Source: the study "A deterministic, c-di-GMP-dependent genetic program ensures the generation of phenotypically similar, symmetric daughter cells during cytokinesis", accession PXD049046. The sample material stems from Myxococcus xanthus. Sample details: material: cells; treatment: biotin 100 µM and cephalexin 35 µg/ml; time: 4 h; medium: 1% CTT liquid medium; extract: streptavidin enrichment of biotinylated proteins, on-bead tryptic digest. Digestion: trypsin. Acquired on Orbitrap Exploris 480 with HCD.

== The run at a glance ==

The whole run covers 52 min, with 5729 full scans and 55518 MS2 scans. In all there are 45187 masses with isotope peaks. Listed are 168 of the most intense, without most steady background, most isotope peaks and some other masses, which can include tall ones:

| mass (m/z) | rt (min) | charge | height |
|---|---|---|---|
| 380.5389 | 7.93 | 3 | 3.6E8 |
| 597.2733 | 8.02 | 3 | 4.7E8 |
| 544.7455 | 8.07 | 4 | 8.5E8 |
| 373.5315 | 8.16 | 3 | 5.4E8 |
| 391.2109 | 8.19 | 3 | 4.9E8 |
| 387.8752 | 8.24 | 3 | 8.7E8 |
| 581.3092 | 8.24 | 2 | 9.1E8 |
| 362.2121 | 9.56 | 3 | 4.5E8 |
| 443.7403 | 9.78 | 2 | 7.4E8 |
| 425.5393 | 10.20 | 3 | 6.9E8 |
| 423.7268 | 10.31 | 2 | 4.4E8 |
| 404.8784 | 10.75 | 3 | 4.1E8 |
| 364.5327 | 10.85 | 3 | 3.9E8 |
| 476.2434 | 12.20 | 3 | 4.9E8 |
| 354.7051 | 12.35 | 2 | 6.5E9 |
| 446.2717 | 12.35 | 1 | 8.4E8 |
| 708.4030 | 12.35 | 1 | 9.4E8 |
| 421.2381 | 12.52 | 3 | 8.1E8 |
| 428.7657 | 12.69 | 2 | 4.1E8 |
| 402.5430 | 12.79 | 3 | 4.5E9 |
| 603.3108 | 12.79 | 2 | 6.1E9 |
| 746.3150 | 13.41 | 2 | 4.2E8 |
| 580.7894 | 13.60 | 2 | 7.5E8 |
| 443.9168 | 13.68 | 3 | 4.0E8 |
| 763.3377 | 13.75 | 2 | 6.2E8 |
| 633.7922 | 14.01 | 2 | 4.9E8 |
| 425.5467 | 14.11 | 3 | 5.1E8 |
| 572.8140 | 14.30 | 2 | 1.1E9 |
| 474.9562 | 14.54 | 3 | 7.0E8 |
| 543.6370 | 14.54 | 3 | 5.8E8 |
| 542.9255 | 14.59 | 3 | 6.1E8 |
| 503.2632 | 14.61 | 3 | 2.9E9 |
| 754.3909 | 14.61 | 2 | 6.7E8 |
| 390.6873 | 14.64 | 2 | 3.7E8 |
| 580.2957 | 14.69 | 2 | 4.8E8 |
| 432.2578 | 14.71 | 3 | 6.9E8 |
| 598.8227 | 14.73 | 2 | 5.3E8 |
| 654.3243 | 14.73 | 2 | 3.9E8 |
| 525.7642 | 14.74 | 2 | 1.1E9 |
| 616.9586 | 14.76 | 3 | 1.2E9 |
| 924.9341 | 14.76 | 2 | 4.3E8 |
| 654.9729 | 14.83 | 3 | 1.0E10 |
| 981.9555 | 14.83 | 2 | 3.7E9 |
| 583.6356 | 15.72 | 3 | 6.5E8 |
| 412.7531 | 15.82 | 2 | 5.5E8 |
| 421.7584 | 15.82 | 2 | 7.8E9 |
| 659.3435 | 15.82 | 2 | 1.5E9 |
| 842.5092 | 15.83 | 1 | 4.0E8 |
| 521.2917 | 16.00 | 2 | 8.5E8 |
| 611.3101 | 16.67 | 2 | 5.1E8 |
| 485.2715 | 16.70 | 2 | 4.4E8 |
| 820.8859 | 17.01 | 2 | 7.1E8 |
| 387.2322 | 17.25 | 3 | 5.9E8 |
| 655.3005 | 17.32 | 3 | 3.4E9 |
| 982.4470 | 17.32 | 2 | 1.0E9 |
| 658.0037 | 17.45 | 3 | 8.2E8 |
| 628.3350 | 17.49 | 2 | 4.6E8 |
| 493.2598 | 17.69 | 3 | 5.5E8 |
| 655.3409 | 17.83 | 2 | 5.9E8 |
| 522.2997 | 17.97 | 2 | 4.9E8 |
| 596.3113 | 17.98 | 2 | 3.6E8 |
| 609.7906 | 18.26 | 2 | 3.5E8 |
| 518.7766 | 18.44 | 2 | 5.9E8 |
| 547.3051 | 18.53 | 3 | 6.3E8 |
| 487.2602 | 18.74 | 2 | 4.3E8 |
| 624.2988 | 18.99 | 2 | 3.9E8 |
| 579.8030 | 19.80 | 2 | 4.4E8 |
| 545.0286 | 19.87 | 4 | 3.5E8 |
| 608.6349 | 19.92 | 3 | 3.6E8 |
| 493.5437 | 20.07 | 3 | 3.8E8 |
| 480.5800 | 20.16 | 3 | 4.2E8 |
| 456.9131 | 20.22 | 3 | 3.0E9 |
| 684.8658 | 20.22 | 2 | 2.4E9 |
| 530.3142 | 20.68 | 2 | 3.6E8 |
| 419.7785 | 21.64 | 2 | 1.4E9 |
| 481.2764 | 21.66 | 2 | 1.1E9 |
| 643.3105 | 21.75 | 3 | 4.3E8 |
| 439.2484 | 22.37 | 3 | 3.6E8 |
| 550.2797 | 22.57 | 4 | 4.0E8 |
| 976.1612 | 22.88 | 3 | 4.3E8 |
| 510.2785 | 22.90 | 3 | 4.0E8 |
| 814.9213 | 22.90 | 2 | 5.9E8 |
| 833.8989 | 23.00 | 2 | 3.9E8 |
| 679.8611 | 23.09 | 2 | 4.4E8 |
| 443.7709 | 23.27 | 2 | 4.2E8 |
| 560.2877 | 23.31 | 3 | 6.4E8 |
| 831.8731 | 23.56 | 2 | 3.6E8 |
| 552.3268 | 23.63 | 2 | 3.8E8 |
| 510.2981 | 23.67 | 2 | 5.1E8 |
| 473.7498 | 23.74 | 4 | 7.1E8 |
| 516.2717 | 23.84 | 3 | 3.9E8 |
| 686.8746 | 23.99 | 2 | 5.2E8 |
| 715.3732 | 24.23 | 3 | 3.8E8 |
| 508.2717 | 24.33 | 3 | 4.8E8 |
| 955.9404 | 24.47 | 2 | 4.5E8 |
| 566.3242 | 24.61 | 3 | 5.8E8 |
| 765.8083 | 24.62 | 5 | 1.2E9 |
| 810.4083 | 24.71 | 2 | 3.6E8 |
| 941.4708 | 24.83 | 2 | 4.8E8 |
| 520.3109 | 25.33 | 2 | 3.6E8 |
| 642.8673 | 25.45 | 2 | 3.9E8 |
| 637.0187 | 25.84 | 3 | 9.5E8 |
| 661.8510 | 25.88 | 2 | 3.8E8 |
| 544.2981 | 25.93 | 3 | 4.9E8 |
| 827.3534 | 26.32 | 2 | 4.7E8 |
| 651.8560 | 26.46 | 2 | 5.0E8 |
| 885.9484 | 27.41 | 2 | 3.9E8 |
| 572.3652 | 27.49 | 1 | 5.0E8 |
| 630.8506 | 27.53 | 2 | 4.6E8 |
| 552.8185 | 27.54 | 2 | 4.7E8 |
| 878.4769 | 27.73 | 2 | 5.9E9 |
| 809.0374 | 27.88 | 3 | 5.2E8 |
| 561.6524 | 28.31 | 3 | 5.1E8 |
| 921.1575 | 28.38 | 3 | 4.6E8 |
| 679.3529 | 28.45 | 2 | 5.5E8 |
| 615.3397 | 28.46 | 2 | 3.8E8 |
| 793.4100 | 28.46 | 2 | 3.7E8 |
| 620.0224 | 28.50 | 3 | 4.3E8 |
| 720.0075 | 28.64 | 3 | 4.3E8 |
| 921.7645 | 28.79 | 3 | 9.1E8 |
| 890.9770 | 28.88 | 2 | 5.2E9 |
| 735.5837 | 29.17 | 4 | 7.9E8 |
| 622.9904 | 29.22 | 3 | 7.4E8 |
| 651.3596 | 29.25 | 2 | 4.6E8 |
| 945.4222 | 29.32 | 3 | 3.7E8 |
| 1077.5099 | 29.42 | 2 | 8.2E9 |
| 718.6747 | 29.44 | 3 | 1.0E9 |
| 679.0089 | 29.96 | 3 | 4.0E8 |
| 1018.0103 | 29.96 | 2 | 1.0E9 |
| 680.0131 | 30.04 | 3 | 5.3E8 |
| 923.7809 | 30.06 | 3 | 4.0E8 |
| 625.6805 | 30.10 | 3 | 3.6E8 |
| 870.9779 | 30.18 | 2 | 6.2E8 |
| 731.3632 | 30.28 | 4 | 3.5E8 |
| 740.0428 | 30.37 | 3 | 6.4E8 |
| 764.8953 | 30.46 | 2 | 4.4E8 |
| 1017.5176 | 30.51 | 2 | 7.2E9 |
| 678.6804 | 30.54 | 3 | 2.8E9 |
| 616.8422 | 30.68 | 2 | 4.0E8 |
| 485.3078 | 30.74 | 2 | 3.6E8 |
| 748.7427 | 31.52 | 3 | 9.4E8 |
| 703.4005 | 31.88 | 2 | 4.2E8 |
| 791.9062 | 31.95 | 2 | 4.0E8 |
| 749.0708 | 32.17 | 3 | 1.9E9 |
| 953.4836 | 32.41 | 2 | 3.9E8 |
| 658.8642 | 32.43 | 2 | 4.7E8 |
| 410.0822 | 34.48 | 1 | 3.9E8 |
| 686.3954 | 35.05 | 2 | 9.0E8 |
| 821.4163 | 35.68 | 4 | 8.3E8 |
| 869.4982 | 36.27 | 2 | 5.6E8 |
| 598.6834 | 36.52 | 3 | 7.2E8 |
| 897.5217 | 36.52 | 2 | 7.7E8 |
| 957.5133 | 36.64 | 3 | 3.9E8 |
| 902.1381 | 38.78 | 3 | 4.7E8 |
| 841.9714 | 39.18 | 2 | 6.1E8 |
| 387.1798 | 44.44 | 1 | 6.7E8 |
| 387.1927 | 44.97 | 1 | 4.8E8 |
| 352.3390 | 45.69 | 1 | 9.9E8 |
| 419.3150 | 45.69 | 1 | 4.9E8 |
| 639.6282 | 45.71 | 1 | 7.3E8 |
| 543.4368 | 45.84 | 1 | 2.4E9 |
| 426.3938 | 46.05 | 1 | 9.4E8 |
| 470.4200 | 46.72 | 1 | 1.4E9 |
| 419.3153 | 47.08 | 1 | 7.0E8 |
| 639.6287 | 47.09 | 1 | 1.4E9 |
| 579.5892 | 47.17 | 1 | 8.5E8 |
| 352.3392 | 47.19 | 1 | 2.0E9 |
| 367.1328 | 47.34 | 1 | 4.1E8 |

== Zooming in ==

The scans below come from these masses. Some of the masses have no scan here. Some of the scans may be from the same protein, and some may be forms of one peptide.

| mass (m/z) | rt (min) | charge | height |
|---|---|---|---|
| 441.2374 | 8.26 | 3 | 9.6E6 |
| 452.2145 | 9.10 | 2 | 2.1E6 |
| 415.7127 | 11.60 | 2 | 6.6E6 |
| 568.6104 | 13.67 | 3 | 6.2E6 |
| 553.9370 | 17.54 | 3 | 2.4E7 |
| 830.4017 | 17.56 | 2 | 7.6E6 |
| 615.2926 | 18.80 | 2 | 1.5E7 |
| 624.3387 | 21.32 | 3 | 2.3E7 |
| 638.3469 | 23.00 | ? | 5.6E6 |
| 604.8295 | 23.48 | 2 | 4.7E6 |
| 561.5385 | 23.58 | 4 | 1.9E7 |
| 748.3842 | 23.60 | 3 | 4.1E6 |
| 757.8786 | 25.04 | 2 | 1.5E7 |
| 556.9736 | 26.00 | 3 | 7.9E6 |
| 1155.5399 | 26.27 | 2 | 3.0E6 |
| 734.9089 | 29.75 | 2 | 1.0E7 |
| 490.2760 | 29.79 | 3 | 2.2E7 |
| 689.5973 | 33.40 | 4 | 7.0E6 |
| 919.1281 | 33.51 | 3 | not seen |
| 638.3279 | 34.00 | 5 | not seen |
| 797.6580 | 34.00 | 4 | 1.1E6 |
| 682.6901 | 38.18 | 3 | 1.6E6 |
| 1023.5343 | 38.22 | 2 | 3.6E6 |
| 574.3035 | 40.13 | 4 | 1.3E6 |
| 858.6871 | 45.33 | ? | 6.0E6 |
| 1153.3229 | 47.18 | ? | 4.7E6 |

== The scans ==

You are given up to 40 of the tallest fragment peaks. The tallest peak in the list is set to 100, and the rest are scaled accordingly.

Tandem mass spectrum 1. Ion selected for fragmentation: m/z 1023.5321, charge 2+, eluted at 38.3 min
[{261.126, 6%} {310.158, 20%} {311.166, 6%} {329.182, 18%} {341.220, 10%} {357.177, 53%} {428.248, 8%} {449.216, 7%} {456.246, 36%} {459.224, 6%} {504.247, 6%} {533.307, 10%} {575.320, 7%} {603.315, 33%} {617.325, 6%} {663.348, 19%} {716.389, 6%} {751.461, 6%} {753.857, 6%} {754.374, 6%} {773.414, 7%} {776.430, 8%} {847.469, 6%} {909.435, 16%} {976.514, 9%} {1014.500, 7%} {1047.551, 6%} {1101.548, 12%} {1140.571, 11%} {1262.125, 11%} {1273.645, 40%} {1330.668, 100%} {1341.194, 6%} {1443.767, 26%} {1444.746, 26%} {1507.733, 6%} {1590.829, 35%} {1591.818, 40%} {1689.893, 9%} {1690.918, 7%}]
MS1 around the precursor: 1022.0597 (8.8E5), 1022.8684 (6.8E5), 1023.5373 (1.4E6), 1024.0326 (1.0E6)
Leading candidate: DAGLVFIGPEAEAITLMGNK - high
From: Acetyl-CoA carboxylase, biotin carboxylase (accC, Q1DG58)
Annotated peaks: y13 1330.668; b4 357.177; y12 1273.645; b5 456.246; y15 1590.829; b6 603.315; y14 1443.767; y6 663.348; a4 329.182; int(AGLV) 341.220; y16 1689.893; y9 976.514; y7 776.430; a5 428.248; y4 449.216; b8 773.414; a6 575.320; y8 847.469; b7 716.389; y10 1047.551

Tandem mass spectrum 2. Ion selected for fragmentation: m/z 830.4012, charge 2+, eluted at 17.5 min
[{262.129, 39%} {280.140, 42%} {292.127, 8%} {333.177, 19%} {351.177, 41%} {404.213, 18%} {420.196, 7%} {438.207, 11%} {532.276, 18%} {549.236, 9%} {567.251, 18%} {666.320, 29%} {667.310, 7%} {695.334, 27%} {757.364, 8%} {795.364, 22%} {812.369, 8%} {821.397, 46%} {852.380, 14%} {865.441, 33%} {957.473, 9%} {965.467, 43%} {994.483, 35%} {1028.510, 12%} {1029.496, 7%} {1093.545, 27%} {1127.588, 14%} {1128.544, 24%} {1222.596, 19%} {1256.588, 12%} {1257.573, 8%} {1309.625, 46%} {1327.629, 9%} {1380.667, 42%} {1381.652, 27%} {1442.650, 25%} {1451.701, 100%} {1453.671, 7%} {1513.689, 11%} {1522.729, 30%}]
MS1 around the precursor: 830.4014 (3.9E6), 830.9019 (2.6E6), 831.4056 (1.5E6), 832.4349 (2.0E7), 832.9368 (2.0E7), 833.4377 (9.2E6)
Leading candidate: HAAASEVEGLYQADAK - high
From: Acetyl-CoA carboxylase, biotin carboxylase (accC, Q1DG58)
Annotated peaks: y14 1451.701; y12 1309.625; p-H2O^2+ 821.397; b10 965.467; y13 1380.667; b3 280.140; b4 351.177; b3-H2O 262.129; y9 994.483; y8 865.441; y15 1522.729; b7 666.320; y6 695.334; y10 1093.545; b14 1442.650; b8 795.364; y3 333.177; y11 1222.596; y4 404.213; b6 567.251; y5 532.276; b9 852.380; b12 1256.588; b5 438.207; b15 1513.689; b6-H2O 549.236; b13 1327.629; int(YQ) 292.127; b5-H2O 420.196

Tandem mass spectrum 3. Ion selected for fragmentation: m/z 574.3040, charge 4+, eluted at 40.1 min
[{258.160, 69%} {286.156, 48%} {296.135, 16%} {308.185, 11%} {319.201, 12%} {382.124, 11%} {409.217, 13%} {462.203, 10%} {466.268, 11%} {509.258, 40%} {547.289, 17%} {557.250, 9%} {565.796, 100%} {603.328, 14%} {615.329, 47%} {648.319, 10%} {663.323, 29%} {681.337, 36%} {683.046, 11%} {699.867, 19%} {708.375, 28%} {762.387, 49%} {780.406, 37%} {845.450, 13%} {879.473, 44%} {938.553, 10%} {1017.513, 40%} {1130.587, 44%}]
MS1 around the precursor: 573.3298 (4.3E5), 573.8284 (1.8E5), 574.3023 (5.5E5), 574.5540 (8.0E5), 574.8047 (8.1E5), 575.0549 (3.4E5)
Leading candidate: GTHIAGGSVVWVLGDLEHFTAK - high
From: Beta-ketoacyl synthase family protein (MXAN_5868, Q1D018)
Annotated peaks: y10^2+ 565.796; int(VW-CO) 258.160; b9-H2O 762.387; int(VW) 286.156; y11^2+ 615.329; b10 879.473; y10 1130.587; y9 1017.513; y9^2+ 509.258; b9 780.406; b8 681.337; b8-H2O 663.323; y12^2+ 708.375; y12-NH3^2+ 699.867; b3 296.135; y5 603.328; b4 409.217; y7 845.450; y3 319.201; y4 466.268

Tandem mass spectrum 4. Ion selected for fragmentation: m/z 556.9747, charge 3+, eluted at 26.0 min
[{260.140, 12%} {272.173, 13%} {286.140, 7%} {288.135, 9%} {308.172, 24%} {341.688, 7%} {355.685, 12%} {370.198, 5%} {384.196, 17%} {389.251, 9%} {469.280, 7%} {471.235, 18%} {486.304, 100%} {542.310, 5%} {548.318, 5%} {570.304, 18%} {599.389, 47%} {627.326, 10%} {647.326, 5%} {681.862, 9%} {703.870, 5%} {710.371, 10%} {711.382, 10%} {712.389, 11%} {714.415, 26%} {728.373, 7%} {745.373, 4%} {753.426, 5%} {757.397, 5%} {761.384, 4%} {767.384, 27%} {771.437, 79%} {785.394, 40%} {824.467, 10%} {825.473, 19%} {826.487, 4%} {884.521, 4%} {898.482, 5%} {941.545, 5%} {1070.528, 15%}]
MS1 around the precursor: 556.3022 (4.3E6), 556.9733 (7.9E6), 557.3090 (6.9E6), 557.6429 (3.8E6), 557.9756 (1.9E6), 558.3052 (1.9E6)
Leading candidate: AHVYVGTGLGDLPTIR - high
From: Beta-ketoacyl synthase family protein (MXAN_5868, Q1D018)
Annotated peaks: y4 486.304; y7 771.437; y5 599.389; b8 785.394; b8-H2O 767.384; y6 714.415; b3 308.172; b5 570.304; b4 471.235; b8-H2O^2+ 384.196; b11 1070.528; b7-H2O^2+ 355.685; b6 627.326; y3 389.251; int(LGD) 286.140; b7 728.373; y4-NH3 469.280; y9 941.545; a5 542.310; b9 898.482; a8 757.397; y7-H2O 753.426; y8 884.521

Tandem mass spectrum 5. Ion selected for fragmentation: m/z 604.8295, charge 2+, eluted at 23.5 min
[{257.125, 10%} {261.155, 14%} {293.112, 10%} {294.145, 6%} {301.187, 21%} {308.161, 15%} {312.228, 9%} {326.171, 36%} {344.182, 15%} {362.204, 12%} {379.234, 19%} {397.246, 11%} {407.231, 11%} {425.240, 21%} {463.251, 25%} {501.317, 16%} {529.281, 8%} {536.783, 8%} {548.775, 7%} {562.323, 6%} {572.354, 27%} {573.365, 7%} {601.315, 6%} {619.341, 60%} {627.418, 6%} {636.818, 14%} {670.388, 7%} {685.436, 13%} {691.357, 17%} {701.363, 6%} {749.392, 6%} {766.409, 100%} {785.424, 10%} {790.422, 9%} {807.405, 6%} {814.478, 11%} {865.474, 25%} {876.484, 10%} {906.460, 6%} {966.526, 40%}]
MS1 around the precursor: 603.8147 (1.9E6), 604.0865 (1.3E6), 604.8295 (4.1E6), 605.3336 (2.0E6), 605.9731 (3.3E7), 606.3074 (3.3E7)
Leading candidate: ELTVFGVTTNK - high
From: Acetyl-CoA carboxylase, biotin carboxylase (accC, Q1DG58)
Annotated peaks: y7 766.409; y6 619.341; y9 966.526; b3-H2O 326.171; y8 865.474; y4 463.251; b4-H2O 425.240; b3 344.182; y2 261.155; y3 362.204; y5 562.323; y7-NH3 749.392

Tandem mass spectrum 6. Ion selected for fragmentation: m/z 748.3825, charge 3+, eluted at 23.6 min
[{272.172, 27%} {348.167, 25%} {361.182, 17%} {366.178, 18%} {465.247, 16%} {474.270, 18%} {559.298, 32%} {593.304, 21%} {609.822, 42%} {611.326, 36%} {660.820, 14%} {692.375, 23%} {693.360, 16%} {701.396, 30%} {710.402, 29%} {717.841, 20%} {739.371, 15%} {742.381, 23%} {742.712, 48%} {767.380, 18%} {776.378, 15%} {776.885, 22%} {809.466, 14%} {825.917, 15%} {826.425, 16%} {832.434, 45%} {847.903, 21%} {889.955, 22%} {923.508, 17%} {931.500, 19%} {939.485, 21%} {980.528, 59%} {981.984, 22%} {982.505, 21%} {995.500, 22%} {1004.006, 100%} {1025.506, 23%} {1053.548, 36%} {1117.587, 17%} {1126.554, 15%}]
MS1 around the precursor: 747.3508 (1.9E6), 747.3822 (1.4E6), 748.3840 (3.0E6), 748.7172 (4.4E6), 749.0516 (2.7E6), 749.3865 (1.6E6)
Leading candidate: HVEVQVFADTHGNVVHLGER - high
From: Acetyl-CoA carboxylase, biotin carboxylase (accC, Q1DG58)
Annotated peaks: y18^2+ 1004.006; y9 980.528; p-NH3^3+ 742.712; y11^2+ 609.822; y19^2+ 1053.548; y5 611.326; y10^2+ 559.298; y6 710.402; b3-H2O 348.167; b9 1025.506; p-H2O^3+ 742.381; b6 692.375; y16^2+ 889.955; y18-NH3^2+ 995.500; y17^2+ 939.485; b5 593.304; b13^2+ 717.841; y4 474.270; b14^2+ 767.380; b3 366.178; y3 361.182; y10 1117.587; y8 923.508; b4 465.247; y15^2+ iso1 826.425; y15^2+ 825.917; b10 1126.554; y7 809.466; b12^2+ 660.820

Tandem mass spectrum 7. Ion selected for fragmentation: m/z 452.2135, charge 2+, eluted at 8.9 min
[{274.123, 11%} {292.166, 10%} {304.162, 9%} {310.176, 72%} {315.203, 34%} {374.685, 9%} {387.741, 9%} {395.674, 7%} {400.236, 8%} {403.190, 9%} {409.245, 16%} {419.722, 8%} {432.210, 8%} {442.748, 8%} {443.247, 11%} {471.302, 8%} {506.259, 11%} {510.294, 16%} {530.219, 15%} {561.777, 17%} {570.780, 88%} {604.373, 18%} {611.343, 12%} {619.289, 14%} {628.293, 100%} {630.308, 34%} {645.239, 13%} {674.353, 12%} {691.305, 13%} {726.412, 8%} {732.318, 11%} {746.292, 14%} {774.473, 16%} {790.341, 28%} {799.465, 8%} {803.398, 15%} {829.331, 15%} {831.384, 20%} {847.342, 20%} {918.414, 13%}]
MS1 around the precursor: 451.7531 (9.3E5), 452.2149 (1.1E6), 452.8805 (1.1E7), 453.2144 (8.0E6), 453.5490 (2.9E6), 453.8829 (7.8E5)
Leading candidate: LC[+57.0215]AEDPAK - fairly high
From: Acetyl-CoA carboxylase, biotin carboxylase (accC, Q1DG58)
Annotated peaks: y6 630.308; y3 315.203; y7 790.341; b2 274.123; y7^2+ 395.674
Likely co-fragmented peptide: TDEREDTTVYK, charge 3, m/z 452.88; its peaks: y2 310.176; y3 409.245; y4 510.294; y5 611.343; b6 746.292; b7 847.342

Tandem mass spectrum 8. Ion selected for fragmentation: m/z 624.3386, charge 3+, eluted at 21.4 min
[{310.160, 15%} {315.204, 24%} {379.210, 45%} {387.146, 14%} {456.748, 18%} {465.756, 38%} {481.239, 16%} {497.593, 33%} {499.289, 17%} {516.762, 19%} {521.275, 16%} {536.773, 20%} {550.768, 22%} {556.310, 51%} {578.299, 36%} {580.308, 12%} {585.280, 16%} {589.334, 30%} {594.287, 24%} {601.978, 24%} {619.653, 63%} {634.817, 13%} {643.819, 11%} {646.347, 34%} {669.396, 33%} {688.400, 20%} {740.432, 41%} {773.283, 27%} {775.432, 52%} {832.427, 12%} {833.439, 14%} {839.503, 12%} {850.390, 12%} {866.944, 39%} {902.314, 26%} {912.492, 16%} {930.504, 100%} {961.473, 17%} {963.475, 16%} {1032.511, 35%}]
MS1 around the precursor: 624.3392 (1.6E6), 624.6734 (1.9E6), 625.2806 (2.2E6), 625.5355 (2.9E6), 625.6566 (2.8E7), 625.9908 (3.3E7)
Leading candidate: GAPHVLAADEAVAIGPSPAK - fairly high
From: Acetyl-CoA carboxylase, biotin carboxylase (accC, Q1DG58)
Annotated peaks: y6 556.310; y8 740.432; b11 1032.511; y7 669.396; y3 315.204; b11^2+ 516.762; b10 961.473; y5 499.289; b10^2+ 481.239; b9 832.427; y9 839.503

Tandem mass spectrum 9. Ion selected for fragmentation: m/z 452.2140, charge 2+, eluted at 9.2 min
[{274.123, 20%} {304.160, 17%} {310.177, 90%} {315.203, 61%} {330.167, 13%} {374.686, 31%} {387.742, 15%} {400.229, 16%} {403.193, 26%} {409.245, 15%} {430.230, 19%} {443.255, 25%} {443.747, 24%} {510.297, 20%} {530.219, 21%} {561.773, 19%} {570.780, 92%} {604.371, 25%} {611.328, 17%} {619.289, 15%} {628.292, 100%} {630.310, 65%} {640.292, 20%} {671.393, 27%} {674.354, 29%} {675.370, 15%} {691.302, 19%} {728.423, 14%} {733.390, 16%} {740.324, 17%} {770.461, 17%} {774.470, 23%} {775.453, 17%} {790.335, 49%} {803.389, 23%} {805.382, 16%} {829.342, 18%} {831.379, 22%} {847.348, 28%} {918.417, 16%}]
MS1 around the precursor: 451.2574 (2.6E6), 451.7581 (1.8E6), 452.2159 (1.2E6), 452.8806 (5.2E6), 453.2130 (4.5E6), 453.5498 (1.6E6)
Same precursor as scan 7 and at about the same time. The peaks in common include scan 7's b2, y3, y6 and y7.
Leading candidate: LC[+57.0215]AEDPAK - high
From: Acetyl-CoA carboxylase, biotin carboxylase (accC, Q1DG58)
Annotated peaks: y6 630.310; y3 315.203; y7 790.335; b2 274.123; y4 430.230

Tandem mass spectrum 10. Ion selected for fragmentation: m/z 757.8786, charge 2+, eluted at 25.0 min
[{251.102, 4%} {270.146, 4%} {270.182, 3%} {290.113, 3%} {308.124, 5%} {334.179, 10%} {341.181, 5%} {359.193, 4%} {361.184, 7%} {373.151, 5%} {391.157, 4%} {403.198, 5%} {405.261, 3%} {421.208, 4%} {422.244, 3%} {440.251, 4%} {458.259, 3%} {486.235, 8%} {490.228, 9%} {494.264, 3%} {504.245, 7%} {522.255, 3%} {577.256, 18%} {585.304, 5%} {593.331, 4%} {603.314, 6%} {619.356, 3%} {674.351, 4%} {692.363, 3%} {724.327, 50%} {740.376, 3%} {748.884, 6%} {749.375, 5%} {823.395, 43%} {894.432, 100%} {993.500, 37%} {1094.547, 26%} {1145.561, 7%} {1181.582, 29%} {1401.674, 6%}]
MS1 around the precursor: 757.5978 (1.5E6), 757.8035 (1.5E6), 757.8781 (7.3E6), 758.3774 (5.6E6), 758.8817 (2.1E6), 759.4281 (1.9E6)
Leading candidate: LGYSTVAVFSEADR - high
From: Acetyl-CoA carboxylase, biotin carboxylase (accC, Q1DG58)
Annotated peaks: y8 894.432; y6 724.327; y7 823.395; y9 993.500; y11 1181.582; y10 1094.547; y5 577.256; b3 334.179; y4 490.228; b5-H2O 504.245; y3 361.184; y13 1401.674; b6-H2O 603.314; b4-H2O 403.198; int(GYS) 308.124; int(YS) 251.102; b4 421.208; int(STVA) 359.193; b7-H2O 674.351; b7 692.363; b5 522.255; int(GYS-H2O) 290.113; a5 494.264; int(VAV) 270.182

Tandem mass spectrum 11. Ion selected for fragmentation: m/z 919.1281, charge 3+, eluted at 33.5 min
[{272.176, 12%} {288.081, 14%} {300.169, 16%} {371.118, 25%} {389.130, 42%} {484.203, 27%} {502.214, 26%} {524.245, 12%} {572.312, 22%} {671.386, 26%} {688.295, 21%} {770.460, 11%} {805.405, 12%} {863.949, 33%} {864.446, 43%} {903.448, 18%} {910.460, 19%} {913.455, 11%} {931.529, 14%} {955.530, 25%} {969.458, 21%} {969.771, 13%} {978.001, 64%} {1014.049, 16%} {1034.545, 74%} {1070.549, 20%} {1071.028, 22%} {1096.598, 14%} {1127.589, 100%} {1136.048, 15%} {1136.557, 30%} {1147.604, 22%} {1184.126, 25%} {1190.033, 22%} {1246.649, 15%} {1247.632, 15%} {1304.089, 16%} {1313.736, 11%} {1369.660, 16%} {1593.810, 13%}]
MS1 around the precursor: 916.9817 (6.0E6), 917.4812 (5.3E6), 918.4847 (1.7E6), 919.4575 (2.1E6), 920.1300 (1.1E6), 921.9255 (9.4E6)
Leading candidate: DGDTLWLDLGSGAHAVTDVTFRPPSK - fairly high
From: Acetyl-CoA carboxylase, biotin carboxylase (accC, Q1DG58)
Annotated peaks: y21^2+ 1127.589; y20^2+ 1034.545; y19^2+ 978.001; y17^2+ iso1 864.446; b4 389.130; y17^2+ 863.949; b5-H2O 484.203; b5 502.214; b4-H2O 371.118; y22^2+ 1184.126; y10 1147.604; b6 688.295; int(LW) 300.169; b3 288.081; y8 931.529; int(LW-CO) 272.176; p-NH3^3+ 913.455

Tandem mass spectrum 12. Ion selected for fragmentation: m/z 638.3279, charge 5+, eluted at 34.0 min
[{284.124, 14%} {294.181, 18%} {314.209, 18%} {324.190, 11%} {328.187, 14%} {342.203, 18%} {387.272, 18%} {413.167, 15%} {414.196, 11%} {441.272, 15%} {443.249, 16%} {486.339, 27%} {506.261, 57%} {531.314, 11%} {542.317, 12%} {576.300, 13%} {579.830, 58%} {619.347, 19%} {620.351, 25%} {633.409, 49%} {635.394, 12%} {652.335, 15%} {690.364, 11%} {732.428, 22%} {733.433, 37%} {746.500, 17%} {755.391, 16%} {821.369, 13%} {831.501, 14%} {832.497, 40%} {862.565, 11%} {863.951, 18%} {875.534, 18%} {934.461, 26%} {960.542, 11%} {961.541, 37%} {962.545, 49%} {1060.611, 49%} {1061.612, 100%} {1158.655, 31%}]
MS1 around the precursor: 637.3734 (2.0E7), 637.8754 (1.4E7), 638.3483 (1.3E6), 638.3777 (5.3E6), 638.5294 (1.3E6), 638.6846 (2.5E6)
Compared with scan 11, this peptide measures about 432.24 Da heavier. Recurring here: that scan's y17^2+. Shifted by that mass: scan 11's b4 to 821.369 (b7 here), b5 to 934.461 (b8 here).
Leading candidate: YLRDGDTLWLDLGSGAHAVTDVTFRPPSK - low
From: Acetyl-CoA carboxylase, biotin carboxylase (accC, Q1DG58), if the peptide is right
Annotated peaks: b8 934.461; y17^2+ 863.951; y19^3+ 652.335; b7 821.369; y17^3+ 576.300
Likely co-fragmented peptide: TIVEVLIPDFK, charge 2, m/z 637.37; its peaks: y2 294.181; b3 314.209; b4 443.249; y4 506.261; b5 542.317; y5 619.347; y6 732.428; y7 831.501; y8 960.542

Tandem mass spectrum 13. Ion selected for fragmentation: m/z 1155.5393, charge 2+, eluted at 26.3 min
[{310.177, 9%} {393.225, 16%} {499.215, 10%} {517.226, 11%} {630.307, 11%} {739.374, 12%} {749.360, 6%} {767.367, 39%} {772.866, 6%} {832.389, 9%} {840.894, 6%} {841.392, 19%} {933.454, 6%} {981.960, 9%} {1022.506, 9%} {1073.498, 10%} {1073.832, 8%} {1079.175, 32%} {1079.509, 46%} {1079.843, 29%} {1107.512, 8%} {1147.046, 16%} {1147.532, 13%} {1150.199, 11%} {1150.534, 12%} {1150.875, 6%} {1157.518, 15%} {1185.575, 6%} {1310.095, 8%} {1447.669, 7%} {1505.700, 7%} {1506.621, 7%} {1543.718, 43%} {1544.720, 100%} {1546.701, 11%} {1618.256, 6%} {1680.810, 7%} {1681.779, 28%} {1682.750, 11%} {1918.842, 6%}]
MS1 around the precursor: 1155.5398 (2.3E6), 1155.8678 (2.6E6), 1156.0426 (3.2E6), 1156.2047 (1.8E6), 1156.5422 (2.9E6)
Leading candidate: TSGAEAIHPGYGFLSENADFAR - low
From: Acetyl-CoA carboxylase, biotin carboxylase (accC, Q1DG58), if the peptide is right
Annotated peaks: y14 1543.718; b8 767.367; y3 393.225; a8 739.374; b6 517.226; b7 630.307; b6-H2O 499.215; y15-NH3^2+ 832.389; y15^2+ 840.894; b8-H2O 749.360

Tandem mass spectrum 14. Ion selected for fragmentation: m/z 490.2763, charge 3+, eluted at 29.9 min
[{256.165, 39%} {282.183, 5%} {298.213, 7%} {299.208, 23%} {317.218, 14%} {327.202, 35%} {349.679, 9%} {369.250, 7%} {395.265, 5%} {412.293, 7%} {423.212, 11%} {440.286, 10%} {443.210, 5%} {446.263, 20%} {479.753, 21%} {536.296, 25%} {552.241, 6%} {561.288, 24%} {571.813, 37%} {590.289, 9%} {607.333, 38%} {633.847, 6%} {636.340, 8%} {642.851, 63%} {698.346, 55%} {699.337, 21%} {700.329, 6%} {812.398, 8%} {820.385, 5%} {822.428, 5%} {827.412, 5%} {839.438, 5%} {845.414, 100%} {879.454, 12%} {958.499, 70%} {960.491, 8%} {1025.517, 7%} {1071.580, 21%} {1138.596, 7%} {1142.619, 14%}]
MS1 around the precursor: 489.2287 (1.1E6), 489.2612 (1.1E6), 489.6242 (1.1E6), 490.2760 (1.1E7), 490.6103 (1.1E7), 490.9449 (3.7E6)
Leading candidate: ALAAALLFHDEGLK - high
From: Acetyl-CoA carboxylase, biotin carboxylase (accC, Q1DG58)
Annotated peaks: y7 845.414; y8 958.499; y12^2+ 642.851; y6 698.346; b3 256.165; y11^2+ 607.333; y10^2+ 571.813; b4 327.202; y9^2+ 536.296; y5 561.288; y3-H2O 299.208; y8^2+ 479.753; y9 1071.580; y4 446.263; y10 1142.619; y3 317.218; y7^2+ 423.212; y6^2+ 349.679; int(ALL) 298.213; int(AALL) 369.250; y12-H2O^2+ 633.847; y7-H2O 827.412

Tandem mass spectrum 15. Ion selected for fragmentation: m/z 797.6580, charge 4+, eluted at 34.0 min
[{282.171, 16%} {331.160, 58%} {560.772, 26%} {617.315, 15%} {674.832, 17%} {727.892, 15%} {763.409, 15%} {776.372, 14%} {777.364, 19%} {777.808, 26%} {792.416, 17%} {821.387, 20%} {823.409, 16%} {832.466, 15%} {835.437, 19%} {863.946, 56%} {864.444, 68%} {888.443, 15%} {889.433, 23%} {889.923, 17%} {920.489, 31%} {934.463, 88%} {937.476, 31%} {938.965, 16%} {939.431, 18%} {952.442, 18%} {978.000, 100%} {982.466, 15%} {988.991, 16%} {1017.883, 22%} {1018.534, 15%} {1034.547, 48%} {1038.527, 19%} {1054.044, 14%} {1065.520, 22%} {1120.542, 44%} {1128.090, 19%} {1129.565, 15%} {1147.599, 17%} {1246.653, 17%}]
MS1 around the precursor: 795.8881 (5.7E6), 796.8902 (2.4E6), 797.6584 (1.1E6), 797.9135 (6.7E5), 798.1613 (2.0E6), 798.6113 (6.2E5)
Relative to scan 11, the neutral mass is about 432.24 Da heavier. Recurring here: scan 11's y10, y17^2+, y19^2+ and y20^2+. Moved by the same mass: that scan's b4 to 821.387 (b7 here), b5 to 934.463 (b8 here), b6 to 1120.542 (b9 here).
Leading candidate: YLRDGDTLWLDLGSGAHAVTDVTFRPPSK - fairly high
From: Acetyl-CoA carboxylase, biotin carboxylase (accC, Q1DG58)
Annotated peaks: y19^2+ 978.000; b8 934.463; y17^2+ iso1 864.444; y17^2+ 863.946; y20^2+ 1034.547; b9 1120.542; y18^2+ 920.489; b9^2+ 560.772; b7 821.387; y16^2+ 835.437; b11^2+ 674.832; y10 1147.599; y13^2+ 727.892; y7 832.466; b10^2+ 617.315; y14^2+ 763.409

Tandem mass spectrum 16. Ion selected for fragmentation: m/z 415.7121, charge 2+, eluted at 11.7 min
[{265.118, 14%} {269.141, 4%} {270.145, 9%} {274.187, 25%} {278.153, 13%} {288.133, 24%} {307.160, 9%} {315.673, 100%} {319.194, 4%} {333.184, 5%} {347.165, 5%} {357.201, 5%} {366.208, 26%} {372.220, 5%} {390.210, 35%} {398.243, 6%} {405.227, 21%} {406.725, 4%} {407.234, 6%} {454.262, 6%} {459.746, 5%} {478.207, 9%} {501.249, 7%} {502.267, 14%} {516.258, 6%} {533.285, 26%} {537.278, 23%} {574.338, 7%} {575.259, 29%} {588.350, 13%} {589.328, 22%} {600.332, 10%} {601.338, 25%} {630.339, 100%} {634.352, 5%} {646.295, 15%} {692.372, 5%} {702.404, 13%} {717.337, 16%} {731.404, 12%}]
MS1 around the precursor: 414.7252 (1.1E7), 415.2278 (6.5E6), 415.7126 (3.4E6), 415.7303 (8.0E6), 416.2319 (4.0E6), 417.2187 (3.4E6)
Leading candidate: LAAPMDGR - fairly high
From: Acetyl-CoA carboxylase, biotin carboxylase (accC, Q1DG58)
Annotated peaks: y5 575.259; y5^2+ 288.133; y7 717.337; y6 646.295; y4 478.207; y3 347.165

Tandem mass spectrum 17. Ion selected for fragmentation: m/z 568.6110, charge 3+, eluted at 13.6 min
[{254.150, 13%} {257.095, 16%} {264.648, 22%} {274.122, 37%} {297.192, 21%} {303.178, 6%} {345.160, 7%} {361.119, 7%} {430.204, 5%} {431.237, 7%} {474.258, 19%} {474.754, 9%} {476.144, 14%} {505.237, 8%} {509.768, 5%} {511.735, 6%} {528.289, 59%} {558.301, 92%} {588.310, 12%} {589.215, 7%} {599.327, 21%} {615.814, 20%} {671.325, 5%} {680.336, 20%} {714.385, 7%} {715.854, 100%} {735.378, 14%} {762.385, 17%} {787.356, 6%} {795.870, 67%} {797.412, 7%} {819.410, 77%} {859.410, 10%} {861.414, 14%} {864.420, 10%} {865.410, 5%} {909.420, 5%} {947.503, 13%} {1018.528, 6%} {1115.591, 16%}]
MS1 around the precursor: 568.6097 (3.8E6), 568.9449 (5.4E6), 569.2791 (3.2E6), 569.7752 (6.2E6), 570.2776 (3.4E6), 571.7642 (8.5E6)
Compared with scan 7, this peptide measures about 800.40 Da heavier. The peaks in common include that scan's b2. Shifted by that mass, divided by the ion's charge: that scan's y3 to 1115.591 (y11 here), y7^2+ to 795.870 (y15^2+ here).
Leading candidate: LC[+57.0215]AEDPAKGYAPQAGR - high
From: Acetyl-CoA carboxylase, biotin carboxylase (accC, Q1DG58)
Annotated peaks: y14^2+ 715.854; y11^2+ 558.301; y8 819.410; y15^2+ 795.870; y5 528.289; b2 274.122; y5^2+ 264.648; y6 599.327; int(PAK) 297.192; y13^2+ 680.336; y12^2+ 615.814; y9^2+ 474.258; y7 762.385; y11 1115.591; int(C[+57.0215]AED) 476.144; y9 947.503; int(PAKGYA) 588.310; int(C[+57.0215]AE) 361.119; b3 345.160; y4 431.237; y3 303.178; y15-NH3^2+ 787.356; y13-H2O^2+ 671.325

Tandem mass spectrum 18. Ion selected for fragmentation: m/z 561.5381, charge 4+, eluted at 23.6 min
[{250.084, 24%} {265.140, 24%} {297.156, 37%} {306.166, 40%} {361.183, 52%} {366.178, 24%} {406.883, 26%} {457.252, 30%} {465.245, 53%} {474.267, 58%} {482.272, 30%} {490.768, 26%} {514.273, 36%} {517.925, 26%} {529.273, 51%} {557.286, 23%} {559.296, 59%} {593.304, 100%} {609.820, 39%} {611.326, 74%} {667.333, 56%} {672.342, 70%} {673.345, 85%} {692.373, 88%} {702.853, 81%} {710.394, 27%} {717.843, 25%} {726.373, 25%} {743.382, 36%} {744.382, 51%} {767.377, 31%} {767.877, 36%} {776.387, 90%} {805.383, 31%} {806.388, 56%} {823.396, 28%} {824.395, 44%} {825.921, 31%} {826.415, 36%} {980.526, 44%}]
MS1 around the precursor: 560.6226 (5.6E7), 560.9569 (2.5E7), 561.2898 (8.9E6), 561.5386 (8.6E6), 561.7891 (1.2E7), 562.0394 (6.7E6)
The same neutral mass as scan 6, at another charge and at about the same time. Recurring here: scan 6's y3, y4, y5, y6, y9, y10^2+, y11^2+ and y15^2+.
Leading candidate: HVEVQVFADTHGNVVHLGER - high
From: Acetyl-CoA carboxylase, biotin carboxylase (accC, Q1DG58)
Annotated peaks: b5 593.304; y14^2+ 776.387; b6 692.373; y13^2+ 702.853; y5 611.326; y10^2+ 559.296; y4 474.267; y12^2+ 667.333; b4 465.245; y3 361.183; y9 980.526; y5^2+ 306.166; y11^2+ 609.820; b5^2+ 297.156; y14-NH3^2+ 767.877; y15^2+ iso1 826.415; y15^2+ 825.921; b14^2+ 767.377; y6 710.394; y11^3+ 406.883; y14^3+ 517.925; y9^2+ 490.768; b13^2+ 717.843; b3 366.178; p-NH3^4+ 557.286
Likely co-fragmented peptide: EHGLDLASIAGTGPQGR, charge 3, m/z 560.29; its peaks: y4 457.252; y5 514.273; y7 672.342; y8 743.382; b8 823.396

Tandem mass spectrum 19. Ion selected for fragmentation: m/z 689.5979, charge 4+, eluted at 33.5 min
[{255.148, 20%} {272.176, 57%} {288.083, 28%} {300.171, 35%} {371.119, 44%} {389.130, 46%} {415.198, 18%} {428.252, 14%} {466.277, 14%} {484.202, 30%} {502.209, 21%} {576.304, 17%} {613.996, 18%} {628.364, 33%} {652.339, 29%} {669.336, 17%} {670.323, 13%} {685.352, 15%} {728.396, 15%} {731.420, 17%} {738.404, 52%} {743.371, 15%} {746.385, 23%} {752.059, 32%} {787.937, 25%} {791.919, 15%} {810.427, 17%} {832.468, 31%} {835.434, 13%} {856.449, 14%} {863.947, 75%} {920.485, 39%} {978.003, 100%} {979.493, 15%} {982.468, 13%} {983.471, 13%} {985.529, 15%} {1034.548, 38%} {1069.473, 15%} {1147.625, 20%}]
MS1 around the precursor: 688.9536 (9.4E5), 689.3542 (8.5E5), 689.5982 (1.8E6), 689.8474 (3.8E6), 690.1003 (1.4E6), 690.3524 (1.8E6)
The same neutral mass as scan 11, at another charge and at about the same time. Shared peaks include scan 11's b3, b4, b5, y10, y17^2+, y19^2+ and y20^2+.
Leading candidate: DGDTLWLDLGSGAHAVTDVTFRPPSK - high
From: Acetyl-CoA carboxylase, biotin carboxylase (accC, Q1DG58)
Annotated peaks: y19^2+ 978.003; y17^2+ 863.947; int(LW-CO) 272.176; b4 389.130; b4-H2O 371.119; y18^2+ 920.485; y20^2+ 1034.548; int(LW) 300.171; y21^3+ 752.059; y7 832.468; b5-H2O 484.202; y19^3+ 652.339; b3 288.083; b5 502.209; y10 1147.625; y18^3+ 613.996; int(WLD) 415.198; y17^3+ 576.304; y6 731.420; p-NH3^4+ 685.352; y15^2+ 791.919; y8^2+ 466.277; y4 428.252; y16^2+ 835.434

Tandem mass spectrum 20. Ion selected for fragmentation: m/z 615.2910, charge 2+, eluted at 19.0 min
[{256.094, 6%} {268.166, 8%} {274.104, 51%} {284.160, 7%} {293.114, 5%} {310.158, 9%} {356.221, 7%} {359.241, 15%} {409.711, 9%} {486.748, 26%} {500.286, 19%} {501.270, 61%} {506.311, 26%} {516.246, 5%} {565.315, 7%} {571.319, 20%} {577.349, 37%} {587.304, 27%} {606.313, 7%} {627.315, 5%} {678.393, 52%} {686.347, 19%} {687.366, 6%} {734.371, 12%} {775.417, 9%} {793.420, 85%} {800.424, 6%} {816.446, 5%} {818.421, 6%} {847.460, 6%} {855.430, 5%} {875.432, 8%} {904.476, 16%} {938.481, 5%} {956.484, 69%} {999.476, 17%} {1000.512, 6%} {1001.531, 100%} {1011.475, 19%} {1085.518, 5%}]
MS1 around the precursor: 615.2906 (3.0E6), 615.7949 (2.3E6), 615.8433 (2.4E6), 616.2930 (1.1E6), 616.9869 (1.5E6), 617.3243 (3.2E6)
Leading candidate: SGEYDTAFIAR - high
From: Acetyl-CoA carboxylase, biotin carboxylase (accC, Q1DG58)
Annotated peaks: y7 793.420; y8 956.484; y6 678.393; b3 274.104; y5 577.349; y4 506.311; y3 359.241; y7-H2O 775.417; b3-H2O 256.094; y9 1085.518; int(EY) 293.114; y8-H2O 938.481
Likely co-fragmented peptide: TKPGLFPDVEK, charge 2, m/z 615.84; its peaks: y5 587.304; y6 734.371; y7 847.460; y8 904.476; y9 1001.531

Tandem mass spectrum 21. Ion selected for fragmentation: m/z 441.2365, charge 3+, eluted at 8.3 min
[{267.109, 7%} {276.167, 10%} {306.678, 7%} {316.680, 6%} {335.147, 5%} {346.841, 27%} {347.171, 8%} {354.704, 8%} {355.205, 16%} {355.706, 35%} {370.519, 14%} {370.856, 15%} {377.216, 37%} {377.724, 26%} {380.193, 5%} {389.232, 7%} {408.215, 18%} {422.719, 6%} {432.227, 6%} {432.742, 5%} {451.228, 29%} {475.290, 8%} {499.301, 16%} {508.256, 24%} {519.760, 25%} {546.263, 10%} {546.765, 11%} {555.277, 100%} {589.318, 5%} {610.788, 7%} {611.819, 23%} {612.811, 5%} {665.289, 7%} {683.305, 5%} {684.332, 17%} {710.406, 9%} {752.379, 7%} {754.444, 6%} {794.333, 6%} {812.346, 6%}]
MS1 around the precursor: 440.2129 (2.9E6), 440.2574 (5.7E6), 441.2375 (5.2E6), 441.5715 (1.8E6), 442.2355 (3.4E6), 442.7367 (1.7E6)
Leading candidate: VIAHGPDRETAR - high
From: Acetyl-CoA carboxylase, biotin carboxylase (accC, Q1DG58)
Annotated peaks: y10^2+ 555.277; y8^2+ 451.228; y9^3+ 346.841; y9^2+ 519.760; y11^2+ 611.819; y11^3+ 408.215; y10^3+ iso1 370.856; y10^3+ 370.519; y10-NH3^2+ 546.765; y7^2+ 422.719; y5^2+ 316.680

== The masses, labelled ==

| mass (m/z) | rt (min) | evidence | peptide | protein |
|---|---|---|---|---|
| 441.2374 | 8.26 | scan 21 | VIAHGPDRETAR | accC |
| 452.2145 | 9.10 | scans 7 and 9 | LC[+57.0215]AEDPAK | accC |
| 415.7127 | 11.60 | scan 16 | LAAPMDGR | accC |
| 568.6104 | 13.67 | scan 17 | LC[+57.0215]AEDPAKGYAPQAGR | accC |
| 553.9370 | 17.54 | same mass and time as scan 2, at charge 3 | HAAASEVEGLYQADAK | accC |
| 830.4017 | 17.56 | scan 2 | HAAASEVEGLYQADAK | accC |
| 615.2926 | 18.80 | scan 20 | SGEYDTAFIAR | accC |
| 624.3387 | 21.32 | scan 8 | GAPHVLAADEAVAIGPSPAK | accC |
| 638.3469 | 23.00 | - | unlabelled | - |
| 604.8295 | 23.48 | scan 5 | ELTVFGVTTNK | accC |
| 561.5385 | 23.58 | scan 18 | HVEVQVFADTHGNVVHLGER | accC |
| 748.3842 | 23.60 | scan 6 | HVEVQVFADTHGNVVHLGER | accC |
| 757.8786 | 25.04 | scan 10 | LGYSTVAVFSEADR | accC |
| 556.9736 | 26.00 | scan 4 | AHVYVGTGLGDLPTIR | Beta-ketoacyl synthase family protein (Q1D018) |
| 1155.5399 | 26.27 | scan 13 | TSGAEAIHPGYGFLSENADFAR (uncertain) | accC, if the peptide is right |
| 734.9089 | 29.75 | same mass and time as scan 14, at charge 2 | ALAAALLFHDEGLK | accC |
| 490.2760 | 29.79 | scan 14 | ALAAALLFHDEGLK | accC |
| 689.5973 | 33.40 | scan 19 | DGDTLWLDLGSGAHAVTDVTFRPPSK | accC |
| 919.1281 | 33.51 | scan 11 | DGDTLWLDLGSGAHAVTDVTFRPPSK | accC |
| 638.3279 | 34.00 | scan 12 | YLRDGDTLWLDLGSGAHAVTDVTFRPPSK (uncertain) | accC, if the peptide is right |
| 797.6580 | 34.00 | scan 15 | YLRDGDTLWLDLGSGAHAVTDVTFRPPSK | accC |
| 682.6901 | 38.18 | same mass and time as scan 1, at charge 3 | DAGLVFIGPEAEAITLMGNK | accC |
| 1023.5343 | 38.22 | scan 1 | DAGLVFIGPEAEAITLMGNK | accC |
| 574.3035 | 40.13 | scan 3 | GTHIAGGSVVWVLGDLEHFTAK | Beta-ketoacyl synthase family protein (Q1D018) |
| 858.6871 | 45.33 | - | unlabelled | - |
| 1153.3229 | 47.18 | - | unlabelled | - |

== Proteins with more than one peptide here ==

- Scans 1, 2, 5, 6, 7, 8, 9, 10, 11, 14, 15, 16, 17, 18, 19, 20 and 21: 14 peptides of Acetyl-CoA carboxylase, biotin carboxylase (accC, Q1DG58). These scans cover residues 26-59, 99-118, 210-229, 341-356, 391-402, 411-421, 435-461, 464-477, 556-584 and 593-600 of its 664 residues. Scans 12 and 13 may belong here too.
- Scans 3 and 4: 2 peptides of Beta-ketoacyl synthase family protein (MXAN_5868, Q1D018). These scans cover residues 108-123 and 338-359 of its 522 residues.